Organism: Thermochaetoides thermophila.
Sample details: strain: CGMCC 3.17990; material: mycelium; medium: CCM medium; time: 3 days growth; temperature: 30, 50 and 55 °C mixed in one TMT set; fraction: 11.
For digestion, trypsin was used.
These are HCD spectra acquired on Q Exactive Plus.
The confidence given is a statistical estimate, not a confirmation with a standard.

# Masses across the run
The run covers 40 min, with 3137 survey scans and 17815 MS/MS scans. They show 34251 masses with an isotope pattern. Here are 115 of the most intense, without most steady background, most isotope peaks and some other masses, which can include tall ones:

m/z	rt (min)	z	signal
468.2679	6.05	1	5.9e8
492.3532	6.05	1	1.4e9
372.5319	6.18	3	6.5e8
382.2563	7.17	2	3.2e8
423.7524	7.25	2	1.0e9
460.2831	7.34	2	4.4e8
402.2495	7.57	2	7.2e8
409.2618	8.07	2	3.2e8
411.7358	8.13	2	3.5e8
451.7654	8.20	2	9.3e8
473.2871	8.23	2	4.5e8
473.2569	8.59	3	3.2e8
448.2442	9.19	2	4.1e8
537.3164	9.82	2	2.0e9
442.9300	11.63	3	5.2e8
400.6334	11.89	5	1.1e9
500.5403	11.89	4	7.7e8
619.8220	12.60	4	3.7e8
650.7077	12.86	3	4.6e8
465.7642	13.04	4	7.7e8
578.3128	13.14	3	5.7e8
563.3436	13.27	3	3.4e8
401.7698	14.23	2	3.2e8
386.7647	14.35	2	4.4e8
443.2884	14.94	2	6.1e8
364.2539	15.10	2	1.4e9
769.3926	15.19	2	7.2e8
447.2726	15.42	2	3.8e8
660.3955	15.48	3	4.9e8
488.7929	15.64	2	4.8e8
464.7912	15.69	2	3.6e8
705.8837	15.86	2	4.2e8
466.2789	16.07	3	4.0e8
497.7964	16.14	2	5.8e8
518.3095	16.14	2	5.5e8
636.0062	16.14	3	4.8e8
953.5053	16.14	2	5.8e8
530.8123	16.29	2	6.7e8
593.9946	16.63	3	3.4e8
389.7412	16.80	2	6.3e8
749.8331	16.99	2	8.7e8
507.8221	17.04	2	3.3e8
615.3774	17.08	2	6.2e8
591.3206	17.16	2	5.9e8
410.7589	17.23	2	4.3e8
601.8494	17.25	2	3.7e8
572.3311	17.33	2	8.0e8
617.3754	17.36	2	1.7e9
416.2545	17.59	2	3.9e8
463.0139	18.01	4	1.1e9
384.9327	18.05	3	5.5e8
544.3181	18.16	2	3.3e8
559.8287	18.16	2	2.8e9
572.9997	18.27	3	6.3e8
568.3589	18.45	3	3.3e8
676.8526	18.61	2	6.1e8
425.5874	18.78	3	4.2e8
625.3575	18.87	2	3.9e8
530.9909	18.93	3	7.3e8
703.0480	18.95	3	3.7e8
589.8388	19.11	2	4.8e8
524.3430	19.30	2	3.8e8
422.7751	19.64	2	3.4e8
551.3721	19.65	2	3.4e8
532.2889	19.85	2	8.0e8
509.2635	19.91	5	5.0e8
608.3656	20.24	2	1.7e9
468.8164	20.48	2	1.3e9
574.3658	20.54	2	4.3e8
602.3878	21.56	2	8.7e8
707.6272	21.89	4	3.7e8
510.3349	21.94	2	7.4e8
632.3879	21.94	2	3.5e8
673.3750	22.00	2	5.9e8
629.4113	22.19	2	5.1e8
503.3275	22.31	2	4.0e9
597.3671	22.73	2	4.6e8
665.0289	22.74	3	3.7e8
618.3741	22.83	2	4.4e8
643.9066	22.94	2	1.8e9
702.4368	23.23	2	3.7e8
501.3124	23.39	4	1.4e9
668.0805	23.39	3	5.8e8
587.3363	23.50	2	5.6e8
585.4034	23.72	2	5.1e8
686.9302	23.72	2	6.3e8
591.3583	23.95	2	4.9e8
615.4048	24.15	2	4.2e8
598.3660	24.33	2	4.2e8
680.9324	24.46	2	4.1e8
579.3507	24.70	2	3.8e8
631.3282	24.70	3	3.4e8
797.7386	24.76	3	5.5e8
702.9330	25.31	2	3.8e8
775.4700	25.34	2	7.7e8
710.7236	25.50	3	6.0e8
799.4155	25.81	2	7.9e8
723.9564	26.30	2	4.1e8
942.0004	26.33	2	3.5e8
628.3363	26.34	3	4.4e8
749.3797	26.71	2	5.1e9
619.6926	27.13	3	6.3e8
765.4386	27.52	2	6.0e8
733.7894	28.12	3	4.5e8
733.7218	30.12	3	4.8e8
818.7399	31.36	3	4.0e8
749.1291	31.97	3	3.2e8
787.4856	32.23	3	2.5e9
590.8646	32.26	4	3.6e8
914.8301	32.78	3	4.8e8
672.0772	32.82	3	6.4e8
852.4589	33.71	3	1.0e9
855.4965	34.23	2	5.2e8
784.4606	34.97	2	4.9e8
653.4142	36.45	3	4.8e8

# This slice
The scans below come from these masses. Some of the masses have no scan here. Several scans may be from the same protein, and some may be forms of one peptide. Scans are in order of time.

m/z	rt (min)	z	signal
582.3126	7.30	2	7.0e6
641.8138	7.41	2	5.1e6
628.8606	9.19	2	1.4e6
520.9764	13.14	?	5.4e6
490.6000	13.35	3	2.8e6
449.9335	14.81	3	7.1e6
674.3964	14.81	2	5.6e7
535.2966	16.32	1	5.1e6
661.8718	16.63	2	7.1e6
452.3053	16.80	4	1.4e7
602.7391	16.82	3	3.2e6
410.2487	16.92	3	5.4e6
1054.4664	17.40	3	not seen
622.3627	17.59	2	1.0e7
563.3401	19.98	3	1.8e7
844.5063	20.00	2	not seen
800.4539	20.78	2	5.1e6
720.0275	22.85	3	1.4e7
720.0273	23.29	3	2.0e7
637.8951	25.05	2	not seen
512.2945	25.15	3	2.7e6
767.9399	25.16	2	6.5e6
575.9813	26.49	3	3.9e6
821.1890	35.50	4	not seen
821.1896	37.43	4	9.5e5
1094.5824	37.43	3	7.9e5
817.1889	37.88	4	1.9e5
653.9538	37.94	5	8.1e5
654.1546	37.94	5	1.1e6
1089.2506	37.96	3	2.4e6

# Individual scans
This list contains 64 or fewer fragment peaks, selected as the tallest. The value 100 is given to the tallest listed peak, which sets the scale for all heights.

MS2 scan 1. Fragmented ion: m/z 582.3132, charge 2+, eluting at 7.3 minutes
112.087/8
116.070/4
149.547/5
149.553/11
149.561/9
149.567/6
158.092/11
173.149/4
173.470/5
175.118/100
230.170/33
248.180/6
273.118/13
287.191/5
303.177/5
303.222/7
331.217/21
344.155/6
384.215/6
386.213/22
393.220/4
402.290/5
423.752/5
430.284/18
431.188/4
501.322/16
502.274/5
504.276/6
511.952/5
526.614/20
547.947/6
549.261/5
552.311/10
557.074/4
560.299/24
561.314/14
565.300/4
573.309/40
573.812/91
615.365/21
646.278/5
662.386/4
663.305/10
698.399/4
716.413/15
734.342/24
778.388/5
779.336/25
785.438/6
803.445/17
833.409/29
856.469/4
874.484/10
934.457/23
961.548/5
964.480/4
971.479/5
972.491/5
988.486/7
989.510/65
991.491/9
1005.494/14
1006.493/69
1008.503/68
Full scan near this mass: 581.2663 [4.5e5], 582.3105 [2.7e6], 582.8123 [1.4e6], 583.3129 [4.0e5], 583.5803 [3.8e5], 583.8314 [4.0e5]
Candidate: [+229.1629]-TVANTSADR
Assignment confidence: 99%
Other contenders: none
From: Zn(2)-C6 fungal-type domain-containing protein (CTHT_0031690, G0S4N9, Chaetomium thermophilum)
Fragment annotation: y1 +R 175.118 | y5 549.261 | y6 +N 663.305 | y7 +A 734.342 | y8 +V 833.409 | b1 +[+229.1629]-T 331.217 | b2 +V 430.284 | b3 +A 501.322 | b4 +N 615.365 | b5 +T 716.413 | b6 +S 803.445 | b7 +A 874.484 | b8 +D 989.510 | y1-NH3 158.092 | y2-NH3 273.118 | y3-NH3 344.155 | y4-NH3 431.188 | y6-NH3 646.278 | b5-H2O 698.399 | b6-H2O 785.438 | b7-H2O 856.469 | a1 303.222 | a2 402.290 | p-H2O²⁺ 573.309 | immonium R-NH3 112.087 | whole tag 230.170

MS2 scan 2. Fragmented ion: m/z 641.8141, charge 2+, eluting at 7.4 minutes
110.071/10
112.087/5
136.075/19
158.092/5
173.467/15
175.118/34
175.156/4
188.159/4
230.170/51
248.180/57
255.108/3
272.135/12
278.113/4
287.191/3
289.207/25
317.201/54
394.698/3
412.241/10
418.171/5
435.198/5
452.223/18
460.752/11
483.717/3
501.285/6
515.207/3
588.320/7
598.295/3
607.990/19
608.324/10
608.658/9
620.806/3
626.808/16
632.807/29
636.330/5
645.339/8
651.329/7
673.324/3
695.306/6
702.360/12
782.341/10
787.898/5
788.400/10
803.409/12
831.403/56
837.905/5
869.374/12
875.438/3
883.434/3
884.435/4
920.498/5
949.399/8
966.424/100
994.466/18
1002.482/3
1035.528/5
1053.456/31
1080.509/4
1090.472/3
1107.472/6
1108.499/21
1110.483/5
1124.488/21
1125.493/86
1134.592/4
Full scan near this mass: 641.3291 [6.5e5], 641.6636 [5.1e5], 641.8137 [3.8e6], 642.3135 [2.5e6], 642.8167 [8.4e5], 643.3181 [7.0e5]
Candidate: [+229.1629]-SPSSGGEYNR
Assignment confidence: 99%
Other contenders: none
From: Alpha-L-arabinofuranosidase (CTHT_0034750, G0S6F6, Chaetomium thermophilum)
Fragment annotation: y1 +R 175.118 | y3 +YN 452.223 | y6 +GGE 695.306 | y7 +S 782.341 | y8 +S 869.374 | y9 +P 966.424 | y9²⁺ 483.717 | b1 +[+229.1629]-S 317.201 | b3 +PS 501.285 | b4 +S 588.320 | b5 +G 645.339 | b6 +G 702.360 | b7 +E 831.403 | b8 +Y 994.466 | b9 +N 1108.499 | y1-NH3 158.092 | y2-NH3 272.135 | y9-NH3 949.399 | a1 289.207 | a7 803.409 | a9 1080.509 | p-H2O²⁺ 632.807 | internal-YN 278.113 | internal-PSSGGE 515.207 | immonium R-NH3 112.087 | immonium Y 136.075 | whole tag 230.170

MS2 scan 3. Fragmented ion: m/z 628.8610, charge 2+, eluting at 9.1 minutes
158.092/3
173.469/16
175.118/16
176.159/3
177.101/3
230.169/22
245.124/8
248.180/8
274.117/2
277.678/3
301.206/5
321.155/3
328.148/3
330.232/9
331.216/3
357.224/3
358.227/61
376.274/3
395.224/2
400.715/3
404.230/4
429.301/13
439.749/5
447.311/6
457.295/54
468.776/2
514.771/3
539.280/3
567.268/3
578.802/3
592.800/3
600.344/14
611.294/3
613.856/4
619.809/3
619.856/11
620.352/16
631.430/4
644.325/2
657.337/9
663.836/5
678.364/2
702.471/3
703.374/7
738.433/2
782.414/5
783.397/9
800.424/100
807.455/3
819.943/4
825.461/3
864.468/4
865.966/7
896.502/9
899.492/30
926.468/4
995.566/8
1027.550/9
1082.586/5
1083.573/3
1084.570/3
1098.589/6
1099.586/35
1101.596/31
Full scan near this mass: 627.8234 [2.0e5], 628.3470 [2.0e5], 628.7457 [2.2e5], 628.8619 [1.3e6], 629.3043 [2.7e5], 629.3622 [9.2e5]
Candidate: [+229.1629]-QVPPSSAVSR
Assignment confidence: 99%
Other contenders: none
From: Zn(2)-C6 fungal-type domain-containing protein (CTHT_0031690, G0S4N9, Chaetomium thermophilum)
Fragment annotation: y1 +R 175.118 | y7 703.374 | y8 +P 800.424 | y8²⁺ 400.715 | y9 +V 899.492 | b1 +[+229.1629]-Q 358.227 | b2 +V 457.295 | b5 +PPS 738.433 | b6 +S 825.461 | b7 +A 896.502 | b8 +V 995.566 | y1-NH3 158.092 | y2-NH3 245.124 | y8-H2O 782.414 | y8-NH3 783.397 | b6-H2O 807.455 | a1 330.232 | a2 429.301 | p-H2O²⁺ 619.856 | p-NH3²⁺ 620.352 | internal-PPSSAV 539.280 | whole tag 230.169

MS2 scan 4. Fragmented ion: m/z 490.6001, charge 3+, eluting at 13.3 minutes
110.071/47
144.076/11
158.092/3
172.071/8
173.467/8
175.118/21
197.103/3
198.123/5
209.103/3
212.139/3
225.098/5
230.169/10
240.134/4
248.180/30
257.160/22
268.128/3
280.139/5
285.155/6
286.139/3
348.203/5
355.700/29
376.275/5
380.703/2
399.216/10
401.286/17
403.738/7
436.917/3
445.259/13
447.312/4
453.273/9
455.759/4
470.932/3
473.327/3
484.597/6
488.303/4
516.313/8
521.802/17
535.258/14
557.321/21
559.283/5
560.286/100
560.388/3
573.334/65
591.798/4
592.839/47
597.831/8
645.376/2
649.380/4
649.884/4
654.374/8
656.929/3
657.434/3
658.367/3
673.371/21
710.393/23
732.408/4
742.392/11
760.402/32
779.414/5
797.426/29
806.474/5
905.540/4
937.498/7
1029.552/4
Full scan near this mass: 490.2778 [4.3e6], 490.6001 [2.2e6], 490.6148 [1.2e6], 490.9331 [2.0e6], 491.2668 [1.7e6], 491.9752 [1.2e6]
Candidate: [+229.1629]-TNDISHGDLIR
Assignment confidence: 99%
Other contenders: none
From: Alpha-L-arabinofuranosidase (CTHT_0034750, G0S6F6, Chaetomium thermophilum)
Fragment annotation: y1 +R 175.118 | y3 +LI 401.286 | y4 +D 516.313 | y5 +G 573.334 | y6 +H 710.393 | y6²⁺ 355.700 | y7 +S 797.426 | y7²⁺ 399.216 | y8²⁺ +I 455.759 | b2 +[+229.1629]-TN 445.259 | b3 +D 560.286 | b4 +I 673.371 | b5 +S 760.402 | b8²⁺ +HGD 535.258 | b9²⁺ +L 591.798 | y1-NH3 158.092 | y7-H2O 779.414 | b5-H2O 742.392 | a4 645.376 | a5 732.408 | p-H2O³⁺ 484.597 | internal-SH-CO 197.103 | internal-SH 225.098 | internal-GDL 286.139 | immonium H 110.071 | whole tag 230.169

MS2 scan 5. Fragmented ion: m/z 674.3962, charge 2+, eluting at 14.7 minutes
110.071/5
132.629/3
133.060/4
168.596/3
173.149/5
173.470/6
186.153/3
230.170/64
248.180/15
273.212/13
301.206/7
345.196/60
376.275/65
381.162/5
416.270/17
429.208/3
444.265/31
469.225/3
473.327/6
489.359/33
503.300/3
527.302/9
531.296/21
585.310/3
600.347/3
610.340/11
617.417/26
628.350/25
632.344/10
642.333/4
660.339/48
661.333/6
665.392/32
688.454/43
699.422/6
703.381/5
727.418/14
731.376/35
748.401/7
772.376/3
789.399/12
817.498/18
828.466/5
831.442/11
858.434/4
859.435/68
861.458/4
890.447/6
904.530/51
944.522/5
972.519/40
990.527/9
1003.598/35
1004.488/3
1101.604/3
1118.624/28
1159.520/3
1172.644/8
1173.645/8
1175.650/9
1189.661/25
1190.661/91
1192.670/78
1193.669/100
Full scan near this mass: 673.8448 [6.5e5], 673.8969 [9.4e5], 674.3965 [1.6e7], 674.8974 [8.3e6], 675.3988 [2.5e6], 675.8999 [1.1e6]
Candidate: [+229.1629]-DVSEAQIK[+229.1629]
Assignment confidence: 99%
Other contenders: none
From: Putative RNA annealing protein (CTHT_0005620, G0RY68, Chaetomium thermophilum)
Fragment annotation: y1 +K[+229.1629] 376.275 | y2 +I 489.359 | y3 +Q 617.417 | y4 +A 688.454 | y5 +E 817.498 | y6 +S 904.530 | y7 +V 1003.598 | b1 +[+229.1629]-D 345.196 | b2 +V 444.265 | b3 +S 531.296 | b4 +E 660.339 | b5 +A 731.376 | b6 +Q 859.435 | b7 +I 972.519 | b4-H2O 642.333 | a2 416.270 | a3 503.300 | a4 632.344 | a5 703.381 | a6 831.442 | a7 944.522 | p-H2O²⁺ 665.392 | whole tag 230.170

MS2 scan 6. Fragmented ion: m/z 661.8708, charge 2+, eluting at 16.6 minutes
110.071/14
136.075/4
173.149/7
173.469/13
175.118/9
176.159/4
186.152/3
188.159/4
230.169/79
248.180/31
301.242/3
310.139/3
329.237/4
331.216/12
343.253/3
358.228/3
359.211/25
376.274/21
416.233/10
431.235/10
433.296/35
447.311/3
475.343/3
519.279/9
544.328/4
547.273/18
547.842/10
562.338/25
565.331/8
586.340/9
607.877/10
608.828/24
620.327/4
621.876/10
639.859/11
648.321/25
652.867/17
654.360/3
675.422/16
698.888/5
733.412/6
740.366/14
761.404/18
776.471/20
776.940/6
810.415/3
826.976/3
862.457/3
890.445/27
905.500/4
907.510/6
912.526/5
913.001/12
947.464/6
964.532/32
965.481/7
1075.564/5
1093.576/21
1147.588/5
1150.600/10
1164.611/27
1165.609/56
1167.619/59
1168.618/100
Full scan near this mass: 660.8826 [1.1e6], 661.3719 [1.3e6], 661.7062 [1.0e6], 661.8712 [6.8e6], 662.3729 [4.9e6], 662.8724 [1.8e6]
Candidate: [+229.1629]-EGMTIEGK[+229.1629]
Assignment confidence: 99%
Other contenders: none
From: Uncharacterized protein (CTHT_0001020, G0RYY5, Chaetomium thermophilum)
Fragment annotation: y1 +K[+229.1629] 376.274 | y2 +G 433.296 | y3 +E 562.338 | y4 +I 675.422 | y5 +T 776.471 | y6 +M 907.510 | y7 +G 964.532 | b1 +[+229.1629]-E 359.211 | b2 +G 416.233 | b3 +M 547.273 | b4 +T 648.321 | b5 +I 761.404 | b6 +E 890.445 | b7 +G 947.464 | y3-H2O 544.328 | a1 331.216 | a3 519.279 | a4 620.327 | a5 733.412 | a6 862.457 | p-H2O²⁺ 652.867 | whole tag 230.169

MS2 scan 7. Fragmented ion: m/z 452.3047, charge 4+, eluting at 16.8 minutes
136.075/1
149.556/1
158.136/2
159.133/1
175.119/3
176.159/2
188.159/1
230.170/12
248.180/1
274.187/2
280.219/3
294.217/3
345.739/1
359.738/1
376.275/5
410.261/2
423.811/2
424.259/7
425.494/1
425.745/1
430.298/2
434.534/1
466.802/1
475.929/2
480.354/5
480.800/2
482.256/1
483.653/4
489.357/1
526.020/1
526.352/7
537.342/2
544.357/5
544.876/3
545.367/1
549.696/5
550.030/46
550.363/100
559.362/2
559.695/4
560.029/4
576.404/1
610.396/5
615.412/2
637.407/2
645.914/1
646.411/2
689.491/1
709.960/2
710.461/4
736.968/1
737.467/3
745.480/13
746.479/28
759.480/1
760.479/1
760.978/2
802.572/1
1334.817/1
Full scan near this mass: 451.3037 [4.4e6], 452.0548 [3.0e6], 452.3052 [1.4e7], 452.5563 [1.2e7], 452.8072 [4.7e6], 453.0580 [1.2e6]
Candidate: [+229.1629]-K[+229.1629]MEILK[+229.1629]K[+229.1629]
Assignment confidence: 90%
Other contenders: none
From: Nuclear movement protein nudC (CTHT_0060780, G0SF47, Chaetomium thermophilum)
Fragment annotation: y1 +K[+229.1629] 376.275 | y3²⁺ +LK[+229.1629] 423.811 | y4²⁺ +I 480.354 | y5²⁺ +E 544.876 | y6²⁺ +M 610.396 | b1²⁺ +[+229.1629]-K[+229.1629] 294.217 | b2²⁺ +M 359.738 | b3²⁺ +E 424.259 | b4²⁺ +I 480.800 | b5²⁺ +L 537.342 | whole tag 230.170

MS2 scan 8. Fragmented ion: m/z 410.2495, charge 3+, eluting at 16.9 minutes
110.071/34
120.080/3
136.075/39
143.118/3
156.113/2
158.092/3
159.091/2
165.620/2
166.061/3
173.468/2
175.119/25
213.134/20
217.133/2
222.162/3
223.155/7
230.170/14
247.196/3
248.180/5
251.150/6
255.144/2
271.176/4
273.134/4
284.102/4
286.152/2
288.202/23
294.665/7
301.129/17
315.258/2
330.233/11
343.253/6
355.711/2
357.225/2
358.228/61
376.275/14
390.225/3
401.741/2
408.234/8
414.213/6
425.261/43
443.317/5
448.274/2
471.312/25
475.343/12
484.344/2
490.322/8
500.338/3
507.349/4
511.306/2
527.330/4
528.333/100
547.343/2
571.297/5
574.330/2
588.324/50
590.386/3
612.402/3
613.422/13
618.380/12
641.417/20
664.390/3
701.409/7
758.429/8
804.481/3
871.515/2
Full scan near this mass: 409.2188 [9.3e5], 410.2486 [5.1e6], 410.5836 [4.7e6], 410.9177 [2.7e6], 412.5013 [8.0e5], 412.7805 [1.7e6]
Candidate: [+229.1629]-QLGIYHIR
Assignment confidence: 99%
Other contenders: none
From: Uncharacterized protein (CTHT_0055120, G0SBX3, Chaetomium thermophilum)
Fragment annotation: y1 +R 175.119 | y2 +I 288.202 | y3 +H 425.261 | y3²⁺ 213.134 | y4 +Y 588.324 | y4²⁺ 294.665 | y5 +I 701.409 | y6 +G 758.429 | y7 +L 871.515 | b1 +[+229.1629]-Q 358.228 | b2 +L 471.312 | b3 +G 528.333 | b4 +I 641.417 | b5 +Y 804.481 | y1-NH3 158.092 | y2-NH3 271.176 | y3-NH3 408.234 | y4-NH3 571.297 | y4-NH3²⁺ 286.152 | b3-NH3 511.306 | a1 330.233 | a2 443.317 | a3 500.338 | a4 613.422 | internal-HI-CO 223.155 | internal-HI 251.150 | internal-YH-CO 273.134 | internal-YH 301.129 | internal-IYH 414.213 | immonium H 110.071 | immonium Y 136.075 | whole tag 230.170

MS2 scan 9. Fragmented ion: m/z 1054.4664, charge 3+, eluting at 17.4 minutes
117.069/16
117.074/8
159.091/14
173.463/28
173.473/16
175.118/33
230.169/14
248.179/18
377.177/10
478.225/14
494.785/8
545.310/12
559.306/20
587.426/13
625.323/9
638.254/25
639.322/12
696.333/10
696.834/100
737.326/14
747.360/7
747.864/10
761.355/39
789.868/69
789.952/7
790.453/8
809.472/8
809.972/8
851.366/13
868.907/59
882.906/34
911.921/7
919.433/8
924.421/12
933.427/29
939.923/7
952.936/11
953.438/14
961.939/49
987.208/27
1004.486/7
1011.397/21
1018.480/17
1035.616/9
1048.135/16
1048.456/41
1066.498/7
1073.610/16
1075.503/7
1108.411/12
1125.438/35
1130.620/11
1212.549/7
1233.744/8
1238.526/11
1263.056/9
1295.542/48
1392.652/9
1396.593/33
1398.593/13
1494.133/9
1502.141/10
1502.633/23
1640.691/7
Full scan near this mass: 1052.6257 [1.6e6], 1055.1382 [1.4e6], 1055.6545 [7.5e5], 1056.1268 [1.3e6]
Candidate: [+229.1629]-K[+229.1629]GPSC[+57.0215]EC[+57.0215]DEGWTGINC[+57.0215]NVC[+57.0215]TSDR via the M+1 peak
Assignment confidence: 99%
Other contenders: none
From: Uncharacterized protein (CTHT_0055120, G0SBX3, Chaetomium thermophilum)
Fragment annotation: y1 +R 175.118 | y3 +SD 377.177 | y4 +T 478.225 | y5 +C[+57.0215] 638.254 | y6 +V 737.326 | y7 +N 851.366 | y8 +C[+57.0215] 1011.397 | y9 +N 1125.438 | y10 +I 1238.526 | y11 +G 1295.542 | y12 +T 1396.593 | b1 +[+229.1629]-K[+229.1629] 587.426 | b5²⁺ 494.785 | b6²⁺ +E 559.306 | b7²⁺ +C[+57.0215] 639.322 | b8 +D 1392.652 | b8²⁺ 696.834 | b9²⁺ +E 761.355 | b10²⁺ +G 789.868 | b11²⁺ +W 882.906 | b12²⁺ +T 933.427 | b13²⁺ +G 961.939 | b14²⁺ +I 1018.480 | b15²⁺ +N 1075.503 | b17²⁺ +C[+57.0215]N 1212.549 | y9-NH3 1108.411 | b12-H2O²⁺ 924.421 | b13-H2O²⁺ 952.936 | b15-H2O²⁺ 1066.498 | p-H2O³⁺ 1048.135 | p-NH3³⁺ 1048.456 | immonium W 159.091 | whole tag 230.169 | b13-H2O²⁺ iso1 953.438

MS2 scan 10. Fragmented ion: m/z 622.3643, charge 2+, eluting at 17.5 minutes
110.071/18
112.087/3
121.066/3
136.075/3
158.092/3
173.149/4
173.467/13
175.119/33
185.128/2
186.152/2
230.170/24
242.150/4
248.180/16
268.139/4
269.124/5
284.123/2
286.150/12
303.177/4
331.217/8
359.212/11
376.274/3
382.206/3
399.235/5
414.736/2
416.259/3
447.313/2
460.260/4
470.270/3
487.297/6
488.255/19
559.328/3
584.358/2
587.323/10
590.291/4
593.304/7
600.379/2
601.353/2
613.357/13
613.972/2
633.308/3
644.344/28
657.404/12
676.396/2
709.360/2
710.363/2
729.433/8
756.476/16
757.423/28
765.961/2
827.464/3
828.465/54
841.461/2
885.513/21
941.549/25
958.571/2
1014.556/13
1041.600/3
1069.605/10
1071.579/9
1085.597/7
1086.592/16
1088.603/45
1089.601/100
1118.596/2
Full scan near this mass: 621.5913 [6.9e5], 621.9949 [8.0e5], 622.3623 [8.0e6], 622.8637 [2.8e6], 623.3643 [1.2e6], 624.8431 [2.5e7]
Candidate: [+229.1629]-EEVGIALQR
Assignment confidence: 99%
Other contenders: none
From: Isochorismatase-like domain-containing protein (CTHT_0024050, G0S546, Chaetomium thermophilum)
Fragment annotation: y1 +R 175.119 | y2 +Q 303.177 | y3 +L 416.259 | y4 +A 487.297 | y5 +I 600.379 | y6 +G 657.404 | y7 +V 756.476 | y8 +E 885.513 | b1 +[+229.1629]-E 359.212 | b2 +E 488.255 | b3 +V 587.323 | b4 +G 644.344 | b5 +I 757.423 | b6 +A 828.465 | b7 +L 941.549 | b8 +Q 1069.605 | y1-NH3 158.092 | y2-NH3 286.150 | y3-NH3 399.235 | y4-NH3 470.270 | a1 331.217 | a2 460.260 | a3 559.328 | a5 729.433 | p-H2O²⁺ 613.357 | internal-IA 185.128 | internal-LQ 242.150 | immonium R-NH3 112.087 | whole tag 230.170

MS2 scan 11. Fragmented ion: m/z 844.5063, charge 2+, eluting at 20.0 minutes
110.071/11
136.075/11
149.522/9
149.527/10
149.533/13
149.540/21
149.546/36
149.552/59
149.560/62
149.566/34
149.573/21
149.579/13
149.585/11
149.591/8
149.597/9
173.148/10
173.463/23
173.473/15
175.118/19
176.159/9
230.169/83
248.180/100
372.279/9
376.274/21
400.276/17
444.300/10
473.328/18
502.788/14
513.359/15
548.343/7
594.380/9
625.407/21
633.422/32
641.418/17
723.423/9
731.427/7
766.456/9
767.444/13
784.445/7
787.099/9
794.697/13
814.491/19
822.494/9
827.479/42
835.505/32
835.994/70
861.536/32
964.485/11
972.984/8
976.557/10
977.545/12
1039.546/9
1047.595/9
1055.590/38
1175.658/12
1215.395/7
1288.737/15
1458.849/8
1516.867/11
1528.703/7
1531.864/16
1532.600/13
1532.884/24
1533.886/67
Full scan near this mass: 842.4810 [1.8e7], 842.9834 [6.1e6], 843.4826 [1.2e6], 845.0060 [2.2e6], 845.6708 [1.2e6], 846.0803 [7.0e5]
Candidate: [+229.1629]-GLLQADLDK[+229.1629]TR
Assignment confidence: 99%
Other contenders: none
From: Isochorismatase-like domain-containing protein (CTHT_0024050, G0S546, Chaetomium thermophilum)
Fragment annotation: y1 +R 175.118 | y3 +K[+229.1629]T 633.422 | y5 +LD 861.536 | y6 +D 976.557 | y7 +A 1047.595 | y8 +Q 1175.658 | y9 +L 1288.737 | b2 +[+229.1629]-GL 400.276 | b3 +L 513.359 | b4 +Q 641.418 | b6 +AD 827.479 | b8 +LD 1055.590 | y4-NH3 731.427 | a2 372.279 | p-H2O²⁺ 835.505 | p-NH3²⁺ 835.994 | whole tag 230.169

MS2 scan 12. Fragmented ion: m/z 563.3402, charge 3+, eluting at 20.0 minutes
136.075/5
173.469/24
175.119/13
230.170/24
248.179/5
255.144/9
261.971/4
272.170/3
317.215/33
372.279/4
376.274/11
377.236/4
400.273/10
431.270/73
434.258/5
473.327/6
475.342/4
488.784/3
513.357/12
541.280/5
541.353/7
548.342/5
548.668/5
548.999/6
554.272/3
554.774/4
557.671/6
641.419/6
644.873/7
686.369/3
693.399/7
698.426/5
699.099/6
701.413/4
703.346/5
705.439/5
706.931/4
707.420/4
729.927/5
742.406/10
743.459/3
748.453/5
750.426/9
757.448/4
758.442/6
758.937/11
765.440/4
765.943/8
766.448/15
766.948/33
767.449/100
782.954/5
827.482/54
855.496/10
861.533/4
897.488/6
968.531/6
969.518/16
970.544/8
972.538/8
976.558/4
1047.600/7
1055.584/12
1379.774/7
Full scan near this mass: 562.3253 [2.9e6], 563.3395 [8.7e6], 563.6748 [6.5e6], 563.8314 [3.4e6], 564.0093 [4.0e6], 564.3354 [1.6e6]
The same neutral mass as scan 11, at another charge and at about the same time. Recurring here: that scan's b3, b4, b6, b8, y1, y5, y6 and y7.
Candidate: [+229.1629]-GLLQADLDK[+229.1629]TR
Assignment confidence: 99%
Other contenders: none
From: Isochorismatase-like domain-containing protein (CTHT_0024050, G0S546, Chaetomium thermophilum)
Fragment annotation: y1 +R 175.119 | y3²⁺ +K[+229.1629]T 317.215 | y4 +D 748.453 | y5 +L 861.533 | y5²⁺ 431.270 | y6 +D 976.558 | y6²⁺ 488.784 | y7 +A 1047.600 | y9²⁺ +LQ 644.873 | y10²⁺ +L 701.413 | b2 +[+229.1629]-GL 400.273 | b3 +L 513.357 | b4 +Q 641.419 | b6 +AD 827.482 | b8 +LD 1055.584 | b9²⁺ +K[+229.1629] 706.931 | b10²⁺ +T 757.448 | a2 372.279 | p-NH3³⁺ 557.671 | whole tag 230.170

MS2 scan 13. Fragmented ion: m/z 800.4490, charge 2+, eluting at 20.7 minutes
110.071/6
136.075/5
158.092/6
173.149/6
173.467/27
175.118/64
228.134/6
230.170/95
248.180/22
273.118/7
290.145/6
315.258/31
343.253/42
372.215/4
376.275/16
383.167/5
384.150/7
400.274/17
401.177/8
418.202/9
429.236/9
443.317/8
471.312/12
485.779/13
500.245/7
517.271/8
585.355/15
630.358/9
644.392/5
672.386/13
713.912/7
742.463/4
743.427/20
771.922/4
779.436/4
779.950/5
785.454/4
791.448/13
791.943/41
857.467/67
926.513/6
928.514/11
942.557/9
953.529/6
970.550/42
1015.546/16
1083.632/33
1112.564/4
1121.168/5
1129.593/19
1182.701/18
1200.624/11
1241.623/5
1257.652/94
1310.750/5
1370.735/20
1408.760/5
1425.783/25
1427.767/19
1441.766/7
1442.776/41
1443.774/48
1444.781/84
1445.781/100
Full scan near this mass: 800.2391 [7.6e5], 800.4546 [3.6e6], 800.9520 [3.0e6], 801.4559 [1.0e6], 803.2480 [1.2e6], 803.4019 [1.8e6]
Candidate: [+229.1629]-IGANSANILVQDR
Assignment confidence: 99%
Other contenders: none
From: Phosphatidylserine decarboxylase proenzyme 2 (PSD2, G0SDP0, Chaetomium thermophilum)
Fragment annotation: y1 +R 175.118 | y2 +D 290.145 | y3 +Q 418.202 | y4 +V 517.271 | y5 +L 630.358 | y8 +ANI 928.514 | y9 +S 1015.546 | y10 +N 1129.593 | y11 +A 1200.624 | y12 +G 1257.652 | b1 +[+229.1629]-I 343.253 | b2 +G 400.274 | b3 +A 471.312 | b4 +N 585.355 | b5 +S 672.386 | b6 +A 743.427 | b7 +N 857.467 | b8 +I 970.550 | b9 +L 1083.632 | b10 +V 1182.701 | b11 +Q 1310.750 | b12 +D 1425.783 | y1-NH3 158.092 | y2-NH3 273.118 | y3-NH3 401.177 | y4-NH3 500.245 | y10-NH3 1112.564 | b8-NH3 953.529 | b12-NH3 1408.760 | a1 315.258 | a3 443.317 | a5 644.392 | a8 942.557 | p-H2O²⁺ 791.448 | p-NH3²⁺ 791.943 | internal-NI 228.134 | whole tag 230.170

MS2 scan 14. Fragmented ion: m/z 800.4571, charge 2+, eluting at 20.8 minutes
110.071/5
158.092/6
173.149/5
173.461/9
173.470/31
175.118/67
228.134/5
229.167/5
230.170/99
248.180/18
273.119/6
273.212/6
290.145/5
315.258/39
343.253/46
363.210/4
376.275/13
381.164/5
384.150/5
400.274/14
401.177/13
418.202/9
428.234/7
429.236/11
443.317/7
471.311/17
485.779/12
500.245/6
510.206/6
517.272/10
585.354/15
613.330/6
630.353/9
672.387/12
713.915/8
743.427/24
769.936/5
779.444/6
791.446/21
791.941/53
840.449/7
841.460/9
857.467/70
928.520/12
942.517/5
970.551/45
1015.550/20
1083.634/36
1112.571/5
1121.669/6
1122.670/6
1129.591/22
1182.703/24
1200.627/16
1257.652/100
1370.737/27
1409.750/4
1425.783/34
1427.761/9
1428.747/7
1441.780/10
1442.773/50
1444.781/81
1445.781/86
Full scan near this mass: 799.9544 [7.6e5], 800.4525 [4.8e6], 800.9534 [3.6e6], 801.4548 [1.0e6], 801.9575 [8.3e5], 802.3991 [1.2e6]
The same precursor as scan 13 and at about the same time. Shared peaks include scan 13's y3, y4, y5, y8, y9, y10, y11 and y12.
Candidate: [+229.1629]-IGANSANILVQDR
Assignment confidence: 90%
Other contenders: none
From: Phosphatidylserine decarboxylase proenzyme 2 (PSD2, G0SDP0, Chaetomium thermophilum)
Fragment annotation: y1 +R 175.118 | y2 +D 290.145 | y3 +Q 418.202 | y4 +V 517.272 | y5 +L 630.353 | y8 +ANI 928.520 | y9 +S 1015.550 | y10 +N 1129.591 | y11 +A 1200.627 | y12 +G 1257.652 | b1 +[+229.1629]-I 343.253 | b2 +G 400.274 | b3 +A 471.311 | b4 +N 585.354 | b5 +S 672.387 | b6 +A 743.427 | b7 +N 857.467 | b8 +I 970.551 | b9 +L 1083.634 | b10 +V 1182.703 | b12 +QD 1425.783 | y1-NH3 158.092 | y2-NH3 273.119 | y3-NH3 401.177 | y4-NH3 500.245 | y5-NH3 613.330 | y10-NH3 1112.571 | a1 315.258 | a3 443.317 | p-H2O²⁺ 791.446 | p-NH3²⁺ 791.941 | internal-NI 228.134 | whole tag 230.170

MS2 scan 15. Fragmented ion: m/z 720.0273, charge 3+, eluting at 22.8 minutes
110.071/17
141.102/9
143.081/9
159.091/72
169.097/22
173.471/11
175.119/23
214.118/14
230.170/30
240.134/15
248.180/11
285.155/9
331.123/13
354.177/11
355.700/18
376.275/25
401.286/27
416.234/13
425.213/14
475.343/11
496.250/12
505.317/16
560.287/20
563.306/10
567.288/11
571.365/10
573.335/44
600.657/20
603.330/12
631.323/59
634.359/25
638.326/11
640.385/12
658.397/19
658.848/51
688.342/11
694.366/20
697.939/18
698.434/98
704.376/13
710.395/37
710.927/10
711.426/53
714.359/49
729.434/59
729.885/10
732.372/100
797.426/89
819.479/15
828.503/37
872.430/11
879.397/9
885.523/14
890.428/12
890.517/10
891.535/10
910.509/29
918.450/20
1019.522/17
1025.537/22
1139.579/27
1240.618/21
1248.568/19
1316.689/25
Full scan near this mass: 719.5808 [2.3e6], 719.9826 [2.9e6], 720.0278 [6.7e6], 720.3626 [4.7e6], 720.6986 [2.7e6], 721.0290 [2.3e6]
Relative to scan 4, this peptide measures about 688.28 Da heavier. Recurring here: scan 4's y1, y3, y5, y6, y6²⁺ and y7. Shifted by that mass, divided by the ion's charge: that scan's b3 to 1248.568 (b10 here), b8²⁺ to 879.397 (b15²⁺ here).
Candidate: [+229.1629]-AN[+0.9840]SGATWTNDISHGDLIR
Assignment confidence: 98%
Other contenders: none
From: Alpha-L-arabinofuranosidase (CTHT_0034750, G0S6F6, Chaetomium thermophilum)
Fragment annotation: y1 +R 175.119 | y3 +LI 401.286 | y5 +GD 573.335 | y6 +H 710.395 | y6²⁺ 355.700 | y7 +S 797.426 | y8 +I 910.509 | y9 +D 1025.537 | y10 +N 1139.579 | y11 +T 1240.618 | b2 +[+229.1629]-AN[+0.9840] 416.234 | b4 +SG 560.287 | b5 +A 631.323 | b6 +T 732.372 | b7 +W 918.450 | b10 +TND 1248.568 | b15²⁺ 879.397 | a5 603.330 | a6 704.376 | p-NH3³⁺ 714.359 | internal-TND 331.123 | immonium H 110.071 | immonium W 159.091 | whole tag 230.170

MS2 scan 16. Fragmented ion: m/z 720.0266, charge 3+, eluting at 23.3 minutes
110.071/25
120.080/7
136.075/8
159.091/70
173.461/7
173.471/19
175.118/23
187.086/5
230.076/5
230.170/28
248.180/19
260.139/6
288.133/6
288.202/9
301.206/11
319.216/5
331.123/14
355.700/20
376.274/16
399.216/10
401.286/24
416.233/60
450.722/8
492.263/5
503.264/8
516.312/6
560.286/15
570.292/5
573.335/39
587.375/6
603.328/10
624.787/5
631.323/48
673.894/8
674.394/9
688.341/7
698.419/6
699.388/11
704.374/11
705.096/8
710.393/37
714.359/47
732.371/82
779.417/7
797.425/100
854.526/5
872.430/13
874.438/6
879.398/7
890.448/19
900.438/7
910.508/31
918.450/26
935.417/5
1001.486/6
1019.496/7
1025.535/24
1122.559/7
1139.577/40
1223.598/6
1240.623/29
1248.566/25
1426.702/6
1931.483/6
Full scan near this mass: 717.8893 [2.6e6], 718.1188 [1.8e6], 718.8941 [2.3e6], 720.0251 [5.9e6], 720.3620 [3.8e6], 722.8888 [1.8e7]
The same precursor as scan 15. Recurring here: scan 15's y5, y6, y6²⁺, y7, y8, y9, y10 and y11.
Candidate: [+229.1629]-AN[+0.9840]SGATWTNDISHGDLIR
Assignment confidence: 99%
Other contenders: none
From: Alpha-L-arabinofuranosidase (CTHT_0034750, G0S6F6, Chaetomium thermophilum)
Fragment annotation: y1 +R 175.118 | y2 +I 288.202 | y3 +L 401.286 | y4 +D 516.312 | y5 +G 573.335 | y6 +H 710.393 | y6²⁺ 355.700 | y7 +S 797.425 | y7²⁺ 399.216 | y8 +I 910.508 | y9 +D 1025.535 | y10 +N 1139.577 | y10²⁺ 570.292 | y11 +T 1240.623 | y12 +W 1426.702 | b1 +[+229.1629]-A 301.206 | b2 +N[+0.9840] 416.233 | b3 +S 503.264 | b4 +G 560.286 | b5 +A 631.323 | b6 +T 732.371 | b7 +W 918.450 | b8 +T 1019.496 | b10 +ND 1248.566 | b15²⁺ 879.398 | y7-H2O 779.417 | y10-NH3 1122.559 | y11-NH3 1223.598 | b7-H2O 900.438 | b8-H2O 1001.486 | a5 603.328 | a6 704.374 | internal-ND 230.076 | internal-TW-CO 260.139 | internal-TW 288.133 | internal-TND 331.123 | immonium H 110.071 | immonium W 159.091 | whole tag 230.170

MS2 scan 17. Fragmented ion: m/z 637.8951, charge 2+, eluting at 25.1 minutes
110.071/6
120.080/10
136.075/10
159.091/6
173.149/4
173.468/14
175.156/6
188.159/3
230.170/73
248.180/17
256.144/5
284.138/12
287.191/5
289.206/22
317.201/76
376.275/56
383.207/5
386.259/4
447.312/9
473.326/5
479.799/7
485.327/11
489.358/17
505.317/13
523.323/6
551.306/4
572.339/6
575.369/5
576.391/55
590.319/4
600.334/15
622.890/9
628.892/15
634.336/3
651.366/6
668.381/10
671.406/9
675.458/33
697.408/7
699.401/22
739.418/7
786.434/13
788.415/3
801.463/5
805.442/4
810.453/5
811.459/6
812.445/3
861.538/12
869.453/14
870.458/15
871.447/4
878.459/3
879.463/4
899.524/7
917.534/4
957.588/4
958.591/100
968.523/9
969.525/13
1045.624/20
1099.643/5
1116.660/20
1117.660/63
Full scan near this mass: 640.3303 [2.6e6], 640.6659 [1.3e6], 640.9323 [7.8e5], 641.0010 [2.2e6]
Candidate: [+229.1629]-SPWVSLK[+229.1629]
Assignment confidence: 99%
Other contenders: none
From: Alpha-L-arabinofuranosidase (CTHT_0034750, G0S6F6, Chaetomium thermophilum)
Fragment annotation: y1 +K[+229.1629] 376.275 | y2 +L 489.358 | y3 +S 576.391 | y4 +V 675.458 | y5 +W 861.538 | y6 +P 958.591 | y6²⁺ 479.799 | b1 +[+229.1629]-S 317.201 | b3 +PW 600.334 | b4 +V 699.401 | b5 +S 786.434 | b6 +L 899.524 | a1 289.206 | a2 386.259 | a3 572.339 | a4 671.406 | p-H2O²⁺ 628.892 | internal-PW-CO 256.144 | internal-PW 284.138 | internal-PWV 383.207 | immonium W 159.091 | whole tag 230.170

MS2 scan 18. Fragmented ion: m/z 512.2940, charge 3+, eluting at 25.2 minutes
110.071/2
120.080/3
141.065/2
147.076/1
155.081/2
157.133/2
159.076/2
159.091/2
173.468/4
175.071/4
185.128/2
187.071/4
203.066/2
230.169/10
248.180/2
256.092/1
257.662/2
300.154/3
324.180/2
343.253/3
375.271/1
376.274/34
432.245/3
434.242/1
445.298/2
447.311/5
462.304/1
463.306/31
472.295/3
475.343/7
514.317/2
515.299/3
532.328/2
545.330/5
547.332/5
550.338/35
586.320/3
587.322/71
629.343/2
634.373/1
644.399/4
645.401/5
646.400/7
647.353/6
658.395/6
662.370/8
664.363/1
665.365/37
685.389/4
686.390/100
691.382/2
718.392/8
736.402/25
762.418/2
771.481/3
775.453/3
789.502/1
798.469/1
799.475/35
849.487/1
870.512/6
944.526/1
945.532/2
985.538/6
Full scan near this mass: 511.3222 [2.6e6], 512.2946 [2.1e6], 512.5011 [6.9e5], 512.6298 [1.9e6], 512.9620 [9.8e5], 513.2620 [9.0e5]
Candidate: [+229.1629]-LEDVLADSSK[+229.1629]
Assignment confidence: 99%
Other contenders: none
From: DUF7624 domain-containing protein (CTHT_0058270, G0SCS6, Chaetomium thermophilum)
Fragment annotation: y1 +K[+229.1629] 376.274 | y2 +S 463.306 | y3 +S 550.338 | y4 +D 665.365 | y5 +A 736.402 | y6 +L 849.487 | b1 +[+229.1629]-L 343.253 | b2 +E 472.295 | b3 +D 587.322 | b4 +V 686.390 | b5 +L 799.475 | b6 +A 870.512 | b7 +D 985.538 | y2-H2O 445.298 | y3-H2O 532.328 | y4-H2O 647.353 | y4-H2O²⁺ 324.180 | y5-H2O 718.392 | a4 658.395 | a5 771.481 | internal-SS-CO 147.076 | internal-LA-CO 157.133 | internal-AD-CO 159.076 | internal-SS 175.071 | internal-LA 185.128 | internal-AD 187.071 | internal-DS 203.066 | internal-LAD 300.154 | whole tag 230.169

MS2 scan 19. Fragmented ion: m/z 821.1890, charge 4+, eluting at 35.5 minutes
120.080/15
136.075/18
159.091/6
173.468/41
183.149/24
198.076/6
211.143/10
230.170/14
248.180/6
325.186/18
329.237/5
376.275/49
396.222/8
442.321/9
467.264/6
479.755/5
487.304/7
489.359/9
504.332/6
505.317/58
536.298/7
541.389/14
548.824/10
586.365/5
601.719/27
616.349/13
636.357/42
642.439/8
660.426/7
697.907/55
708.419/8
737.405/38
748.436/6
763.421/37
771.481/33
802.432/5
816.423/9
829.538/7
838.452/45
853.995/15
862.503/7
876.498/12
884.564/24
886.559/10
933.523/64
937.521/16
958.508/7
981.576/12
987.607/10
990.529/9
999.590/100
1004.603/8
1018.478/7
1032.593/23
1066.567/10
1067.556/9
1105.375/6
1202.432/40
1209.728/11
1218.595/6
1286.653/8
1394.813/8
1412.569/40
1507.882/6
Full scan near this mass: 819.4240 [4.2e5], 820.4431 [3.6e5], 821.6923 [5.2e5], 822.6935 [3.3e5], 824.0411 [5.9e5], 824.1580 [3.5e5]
Candidate: [+229.1629]-VLVTEIDPINALQAAM[+15.9949]AGYEVTTMEK[+229.1629]
Assignment confidence: 99%
Other contenders: none
From: Adenosylhomocysteinase (CTHT_0031560, G0S4M7, Chaetomium thermophilum)
Fragment annotation: y1 +K[+229.1629] 376.275 | y2 +E 505.317 | y3 +M 636.357 | y4 +T 737.405 | y5 +T 838.452 | y6 +V 937.521 | y7 +E 1066.567 | y9 +GY 1286.653 | b1 +[+229.1629]-V 329.237 | b2 +L 442.321 | b3 +V 541.389 | b4 +T 642.439 | b5 +E 771.481 | b6 +I 884.564 | b7 +D 999.590 | b9 +PI 1209.728 | b11 +NA 1394.813 | b12 +L 1507.882 | y2-H2O 487.304 | b7-H2O 981.576 | internal-PI-CO 183.149 | internal-PI 211.143 | internal-PIN 325.186 | internal-PINA 396.222 | immonium Y 136.075 | whole tag 230.170

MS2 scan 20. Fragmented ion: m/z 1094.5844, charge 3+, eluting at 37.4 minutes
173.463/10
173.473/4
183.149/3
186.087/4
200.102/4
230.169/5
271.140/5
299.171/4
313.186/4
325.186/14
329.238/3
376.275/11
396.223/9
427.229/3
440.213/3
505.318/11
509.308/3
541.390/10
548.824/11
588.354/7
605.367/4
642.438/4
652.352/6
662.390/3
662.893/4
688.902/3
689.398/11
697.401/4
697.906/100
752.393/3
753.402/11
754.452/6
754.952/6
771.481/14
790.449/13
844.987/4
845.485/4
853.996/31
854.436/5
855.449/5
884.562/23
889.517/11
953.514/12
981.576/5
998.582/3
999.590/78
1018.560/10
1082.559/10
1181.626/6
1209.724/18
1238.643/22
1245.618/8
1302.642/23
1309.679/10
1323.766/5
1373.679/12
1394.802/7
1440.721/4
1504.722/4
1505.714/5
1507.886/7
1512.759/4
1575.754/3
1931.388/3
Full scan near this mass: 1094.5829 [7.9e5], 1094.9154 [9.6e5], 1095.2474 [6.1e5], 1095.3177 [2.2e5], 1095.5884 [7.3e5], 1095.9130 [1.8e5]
Same neutral mass as scan 19, at another charge, but 2 min later. A modification may sit on another residue here, which would move the fragments between the two sites. Shared peaks include scan 19's b5, b6, b7, b9, b11, b12, y1 and y2.
Candidate: [+229.1629]-VLVTEIDPINALQAAMAGYEVTTM[+15.9949]EK[+229.1629]
Assignment confidence: 99%
Other contenders: none
From: Adenosylhomocysteinase (CTHT_0031560, G0S4M7, Chaetomium thermophilum)
Fragment annotation: y1 +K[+229.1629] 376.275 | y2 +E 505.318 | y3 +M[+15.9949] 652.352 | y4 +T 753.402 | y6 +VT 953.514 | y7 +E 1082.559 | y8 +Y 1245.618 | y9 +G 1302.642 | y10 +A 1373.679 | y11 +M 1504.722 | y12 +A 1575.754 | b1 +[+229.1629]-V 329.238 | b3 +LV 541.390 | b4 +T 642.438 | b5 +E 771.481 | b6 +I 884.562 | b7 +D 999.590 | b9 +PI 1209.724 | b10 +N 1323.766 | b11 +A 1394.802 | b12 +L 1507.886 | y3-CH4SO 588.354 | y4-CH4SO 689.398 | y5-CH4SO 790.449 | y6-CH4SO 889.517 | y7-CH4SO 1018.560 | y8-CH4SO 1181.626 | y9-CH4SO 1238.643 | y10-CH4SO 1309.679 | y11-CH4SO 1440.721 | b7-H2O 981.576 | internal-NA 186.087 | internal-QA 200.102 | internal-QAA 271.140 | internal-INA 299.171 | internal-ALQ 313.186 | internal-PIN 325.186 | internal-PINA 396.223 | internal-NALQ 427.229 | internal-DPIN 440.213 | internal-PINAL 509.308 | whole tag 230.169 | y11 iso1 1505.714

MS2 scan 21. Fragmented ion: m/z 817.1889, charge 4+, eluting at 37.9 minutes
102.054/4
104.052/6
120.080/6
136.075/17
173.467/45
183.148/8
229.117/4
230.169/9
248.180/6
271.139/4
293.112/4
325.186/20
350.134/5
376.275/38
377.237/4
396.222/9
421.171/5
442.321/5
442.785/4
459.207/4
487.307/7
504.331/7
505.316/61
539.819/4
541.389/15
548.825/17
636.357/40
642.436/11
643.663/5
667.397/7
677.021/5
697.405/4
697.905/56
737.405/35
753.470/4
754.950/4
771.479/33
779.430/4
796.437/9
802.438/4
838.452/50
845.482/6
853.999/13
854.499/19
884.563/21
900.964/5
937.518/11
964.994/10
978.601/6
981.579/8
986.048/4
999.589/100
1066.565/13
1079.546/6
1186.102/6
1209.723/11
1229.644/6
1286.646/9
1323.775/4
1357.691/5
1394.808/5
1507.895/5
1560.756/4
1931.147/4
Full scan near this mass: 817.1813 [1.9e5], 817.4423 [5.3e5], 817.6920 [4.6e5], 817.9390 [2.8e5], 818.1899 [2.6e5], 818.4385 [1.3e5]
Against scan 19, this peptide measures about 16.00 Da lighter. Shared peaks include scan 19's y1, y2, y3, y4, y5, y6, y7 and y9.
Candidate: [+229.1629]-VLVTEIDPINALQAAMAGYEVTTMEK[+229.1629]
Assignment confidence: 99%
Other contenders: none
From: Adenosylhomocysteinase (CTHT_0031560, G0S4M7, Chaetomium thermophilum)
Fragment annotation: y1 +K[+229.1629] 376.275 | y2 +E 505.316 | y3 +M 636.357 | y4 +T 737.405 | y5 +T 838.452 | y6 +V 937.518 | y7 +E 1066.565 | y9 +GY 1286.646 | y10 +A 1357.691 | b2 +[+229.1629]-VL 442.321 | b3 +V 541.389 | b4 +T 642.436 | b5 +E 771.479 | b6 +I 884.563 | b7 +D 999.589 | b9 +PI 1209.723 | b10 +N 1323.775 | b11 +A 1394.808 | b12 +L 1507.895 | y2-H2O 487.307 | b5-H2O 753.470 | b7-H2O 981.579 | internal-ID 229.117 | internal-QAA 271.139 | internal-YE 293.112 | internal-PIN 325.186 | internal-GYE 350.134 | internal-PINA 396.222 | internal-AGYE 421.171 | internal-TEID 459.207 | immonium E 102.054 | immonium M 104.052 | immonium Y 136.075 | whole tag 230.169

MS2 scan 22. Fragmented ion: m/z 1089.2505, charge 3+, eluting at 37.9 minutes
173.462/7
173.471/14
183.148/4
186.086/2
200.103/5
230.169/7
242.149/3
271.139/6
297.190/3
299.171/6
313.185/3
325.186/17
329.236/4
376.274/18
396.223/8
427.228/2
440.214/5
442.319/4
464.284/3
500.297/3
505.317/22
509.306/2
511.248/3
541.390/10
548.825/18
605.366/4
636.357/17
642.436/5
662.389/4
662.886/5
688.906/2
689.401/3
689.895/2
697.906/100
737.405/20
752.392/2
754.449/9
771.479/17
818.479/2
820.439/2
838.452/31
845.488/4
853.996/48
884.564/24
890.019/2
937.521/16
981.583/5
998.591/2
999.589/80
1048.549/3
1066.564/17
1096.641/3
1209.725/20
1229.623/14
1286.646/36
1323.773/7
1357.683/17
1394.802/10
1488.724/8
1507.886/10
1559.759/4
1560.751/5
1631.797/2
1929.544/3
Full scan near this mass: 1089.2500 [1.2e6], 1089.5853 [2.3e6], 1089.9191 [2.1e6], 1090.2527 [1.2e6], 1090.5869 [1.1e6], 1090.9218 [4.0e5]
The same neutral mass as scan 21, at another charge and at about the same time. Recurring here: scan 21's y2, y3, y4, y5, y6, y7, y9 and y10.
Candidate: [+229.1629]-VLVTEIDPINALQAAMAGYEVTTMEK[+229.1629]
Assignment confidence: 99%
Other contenders: none
From: Adenosylhomocysteinase (CTHT_0031560, G0S4M7, Chaetomium thermophilum)
Fragment annotation: y1 +K[+229.1629] 376.274 | y2 +E 505.317 | y3 +M 636.357 | y4 +T 737.405 | y5 +T 838.452 | y6 +V 937.521 | y7 +E 1066.564 | y8 +Y 1229.623 | y9 +G 1286.646 | y10 +A 1357.683 | y11 +M 1488.724 | y12 +A 1559.759 | b1 +[+229.1629]-V 329.236 | b2 +L 442.319 | b3 +V 541.390 | b4 +T 642.436 | b5 +E 771.479 | b6 +I 884.564 | b7 +D 999.589 | b8 +P 1096.641 | b9 +I 1209.725 | b10 +N 1323.773 | b11 +A 1394.802 | b12 +L 1507.886 | y5-H2O 820.439 | y7-H2O 1048.549 | b7-H2O 981.583 | internal-NA 186.086 | internal-QA 200.103 | internal-LQ 242.149 | internal-QAA 271.139 | internal-INA 299.171 | internal-ALQ 313.185 | internal-PIN 325.186 | internal-PINA 396.223 | internal-NALQ 427.228 | internal-DPIN 440.214 | internal-PINAL 509.306 | whole tag 230.169 | y12 iso1 1560.751

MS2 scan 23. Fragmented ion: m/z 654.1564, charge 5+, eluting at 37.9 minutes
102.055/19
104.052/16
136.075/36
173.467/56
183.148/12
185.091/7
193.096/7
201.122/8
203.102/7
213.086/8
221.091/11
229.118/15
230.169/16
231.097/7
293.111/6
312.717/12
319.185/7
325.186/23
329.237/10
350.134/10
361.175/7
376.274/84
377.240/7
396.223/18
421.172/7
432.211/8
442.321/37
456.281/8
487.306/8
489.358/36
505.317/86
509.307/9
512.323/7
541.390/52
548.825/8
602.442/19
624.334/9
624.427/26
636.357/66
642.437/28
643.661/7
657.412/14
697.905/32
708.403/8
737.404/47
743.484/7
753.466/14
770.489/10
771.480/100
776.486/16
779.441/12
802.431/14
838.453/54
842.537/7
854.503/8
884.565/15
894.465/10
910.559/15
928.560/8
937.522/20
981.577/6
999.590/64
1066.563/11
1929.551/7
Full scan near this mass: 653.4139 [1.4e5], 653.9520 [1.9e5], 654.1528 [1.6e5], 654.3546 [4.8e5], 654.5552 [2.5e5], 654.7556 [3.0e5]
Candidate: [+229.1629]-VLVTEIDPINALQAAMAGYEVTTMEK[+229.1629] via the M+1 peak
Assignment confidence: 98%
Other contenders: none
From: Adenosylhomocysteinase (CTHT_0031560, G0S4M7, Chaetomium thermophilum)
Fragment annotation: y1 +K[+229.1629] 376.274 | y2 +E 505.317 | y3 +M 636.357 | y4 +T 737.404 | y5 +T 838.453 | y6 +V 937.522 | y7 +E 1066.563 | b1 +[+229.1629]-V 329.237 | b2 +L 442.321 | b3 +V 541.390 | b4 +T 642.437 | b5 +E 771.480 | b6 +I 884.565 | b7 +D 999.590 | y2-H2O 487.306 | b4-H2O 624.427 | b5-H2O 753.466 | b7-H2O 981.577 | a5 743.484 | internal-DP-CO 185.091 | internal-GY-CO 193.096 | internal-VT 201.122 | internal-TT 203.102 | internal-DP 213.086 | internal-GY 221.091 | internal-ID 229.118 | internal-TE 231.097 | internal-YE 293.111 | internal-PIN 325.186 | internal-GYE 350.134 | internal-PINA 396.223 | internal-AGYE 421.172 | internal-PINAL 509.307 | immonium E 102.055 | immonium M 104.052 | immonium Y 136.075 | whole tag 230.169

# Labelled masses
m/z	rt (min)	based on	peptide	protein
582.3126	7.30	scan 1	[+229.1629]-TVANTSADR	Zn(2)-C6 fungal-type domain-containing protein (G0S4N9)
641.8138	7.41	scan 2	[+229.1629]-SPSSGGEYNR	Alpha-L-arabinofuranosidase (G0S6F6)
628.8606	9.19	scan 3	[+229.1629]-QVPPSSAVSR	Zn(2)-C6 fungal-type domain-containing protein (G0S4N9)
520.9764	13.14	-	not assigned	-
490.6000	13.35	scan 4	[+229.1629]-TNDISHGDLIR	Alpha-L-arabinofuranosidase (G0S6F6)
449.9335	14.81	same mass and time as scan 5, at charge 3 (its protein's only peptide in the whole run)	[+229.1629]-DVSEAQIK[+229.1629]	Putative RNA annealing protein (G0RY68) (rests on one peptide)
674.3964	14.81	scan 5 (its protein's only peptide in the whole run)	[+229.1629]-DVSEAQIK[+229.1629]	Putative RNA annealing protein (G0RY68) (rests on one peptide)
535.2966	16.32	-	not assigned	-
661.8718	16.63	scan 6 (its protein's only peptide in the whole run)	[+229.1629]-EGMTIEGK[+229.1629]	Uncharacterized protein (G0RYY5) (rests on one peptide)
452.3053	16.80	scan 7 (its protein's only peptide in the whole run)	[+229.1629]-K[+229.1629]MEILK[+229.1629]K[+229.1629]	Nuclear movement protein nudC (G0SF47) (rests on one peptide)
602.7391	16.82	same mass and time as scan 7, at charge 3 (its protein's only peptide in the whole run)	[+229.1629]-K[+229.1629]MEILK[+229.1629]K[+229.1629]	Nuclear movement protein nudC (G0SF47) (rests on one peptide)
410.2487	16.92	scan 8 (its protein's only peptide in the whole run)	[+229.1629]-QLGIYHIR	Uncharacterized protein (G0SBX3) (rests on one peptide)
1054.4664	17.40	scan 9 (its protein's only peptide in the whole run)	[+229.1629]-K[+229.1629]GPSC[+57.0215]EC[+57.0215]DEGWTGINC[+57.0215]NVC[+57.0215]TSDR via the M+1 peak	Uncharacterized protein (G0SBX3) (rests on one peptide)
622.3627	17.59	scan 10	[+229.1629]-EEVGIALQR	Isochorismatase-like domain-containing protein (G0S546)
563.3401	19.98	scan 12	[+229.1629]-GLLQADLDK[+229.1629]TR	Isochorismatase-like domain-containing protein (G0S546)
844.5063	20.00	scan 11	[+229.1629]-GLLQADLDK[+229.1629]TR	Isochorismatase-like domain-containing protein (G0S546)
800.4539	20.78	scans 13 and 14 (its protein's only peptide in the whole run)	[+229.1629]-IGANSANILVQDR	PSD2 (rests on one peptide)
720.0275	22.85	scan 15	[+229.1629]-AN[+0.9840]SGATWTNDISHGDLIR	Alpha-L-arabinofuranosidase (G0S6F6)
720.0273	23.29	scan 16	[+229.1629]-AN[+0.9840]SGATWTNDISHGDLIR	Alpha-L-arabinofuranosidase (G0S6F6)
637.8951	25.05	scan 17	[+229.1629]-SPWVSLK[+229.1629]	Alpha-L-arabinofuranosidase (G0S6F6)
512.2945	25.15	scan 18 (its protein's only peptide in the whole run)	[+229.1629]-LEDVLADSSK[+229.1629]	DUF7624 domain-containing protein (G0SCS6) (rests on one peptide)
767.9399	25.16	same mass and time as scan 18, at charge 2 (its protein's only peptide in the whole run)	[+229.1629]-LEDVLADSSK[+229.1629]	DUF7624 domain-containing protein (G0SCS6) (rests on one peptide)
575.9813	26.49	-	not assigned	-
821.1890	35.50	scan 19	[+229.1629]-VLVTEIDPINALQAAM[+15.9949]AGYEVTTMEK[+229.1629]	Adenosylhomocysteinase (G0S4M7)
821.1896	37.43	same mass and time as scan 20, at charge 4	[+229.1629]-VLVTEIDPINALQAAMAGYEVTTM[+15.9949]EK[+229.1629]	Adenosylhomocysteinase (G0S4M7)
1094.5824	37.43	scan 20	[+229.1629]-VLVTEIDPINALQAAMAGYEVTTM[+15.9949]EK[+229.1629]	Adenosylhomocysteinase (G0S4M7)
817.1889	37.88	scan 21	[+229.1629]-VLVTEIDPINALQAAMAGYEVTTMEK[+229.1629]	Adenosylhomocysteinase (G0S4M7)
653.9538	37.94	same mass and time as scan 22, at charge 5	[+229.1629]-VLVTEIDPINALQAAMAGYEVTTMEK[+229.1629]	Adenosylhomocysteinase (G0S4M7)
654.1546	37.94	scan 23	[+229.1629]-VLVTEIDPINALQAAMAGYEVTTMEK[+229.1629] via the M+1 peak	Adenosylhomocysteinase (G0S4M7)
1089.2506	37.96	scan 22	[+229.1629]-VLVTEIDPINALQAAMAGYEVTTMEK[+229.1629]	Adenosylhomocysteinase (G0S4M7)

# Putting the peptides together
- Scans 1 and 3: 2 peptides of Zn(2)-C6 fungal-type domain-containing protein (CTHT_0031690, G0S4N9, Chaetomium thermophilum). These scans cover residues 77-95 of its 683 residues.
- Scans 2, 4, 15, 16 and 17: 4 peptides of Alpha-L-arabinofuranosidase (CTHT_0034750, G0S6F6, Chaetomium thermophilum). These scans cover residues 48-54, 269-286 and 308-317 of its 1022 residues.
- Scans 8 and 9: 2 peptides of Uncharacterized protein (CTHT_0055120, G0SBX3, Chaetomium thermophilum). These scans cover residues 103-125 and 489-496 of its 1077 residues.
- Scans 10, 11 and 12: 2 peptides of Isochorismatase-like domain-containing protein (CTHT_0024050, G0S546, Chaetomium thermophilum). These scans cover residues 80-90 and 150-158 of its 211 residues.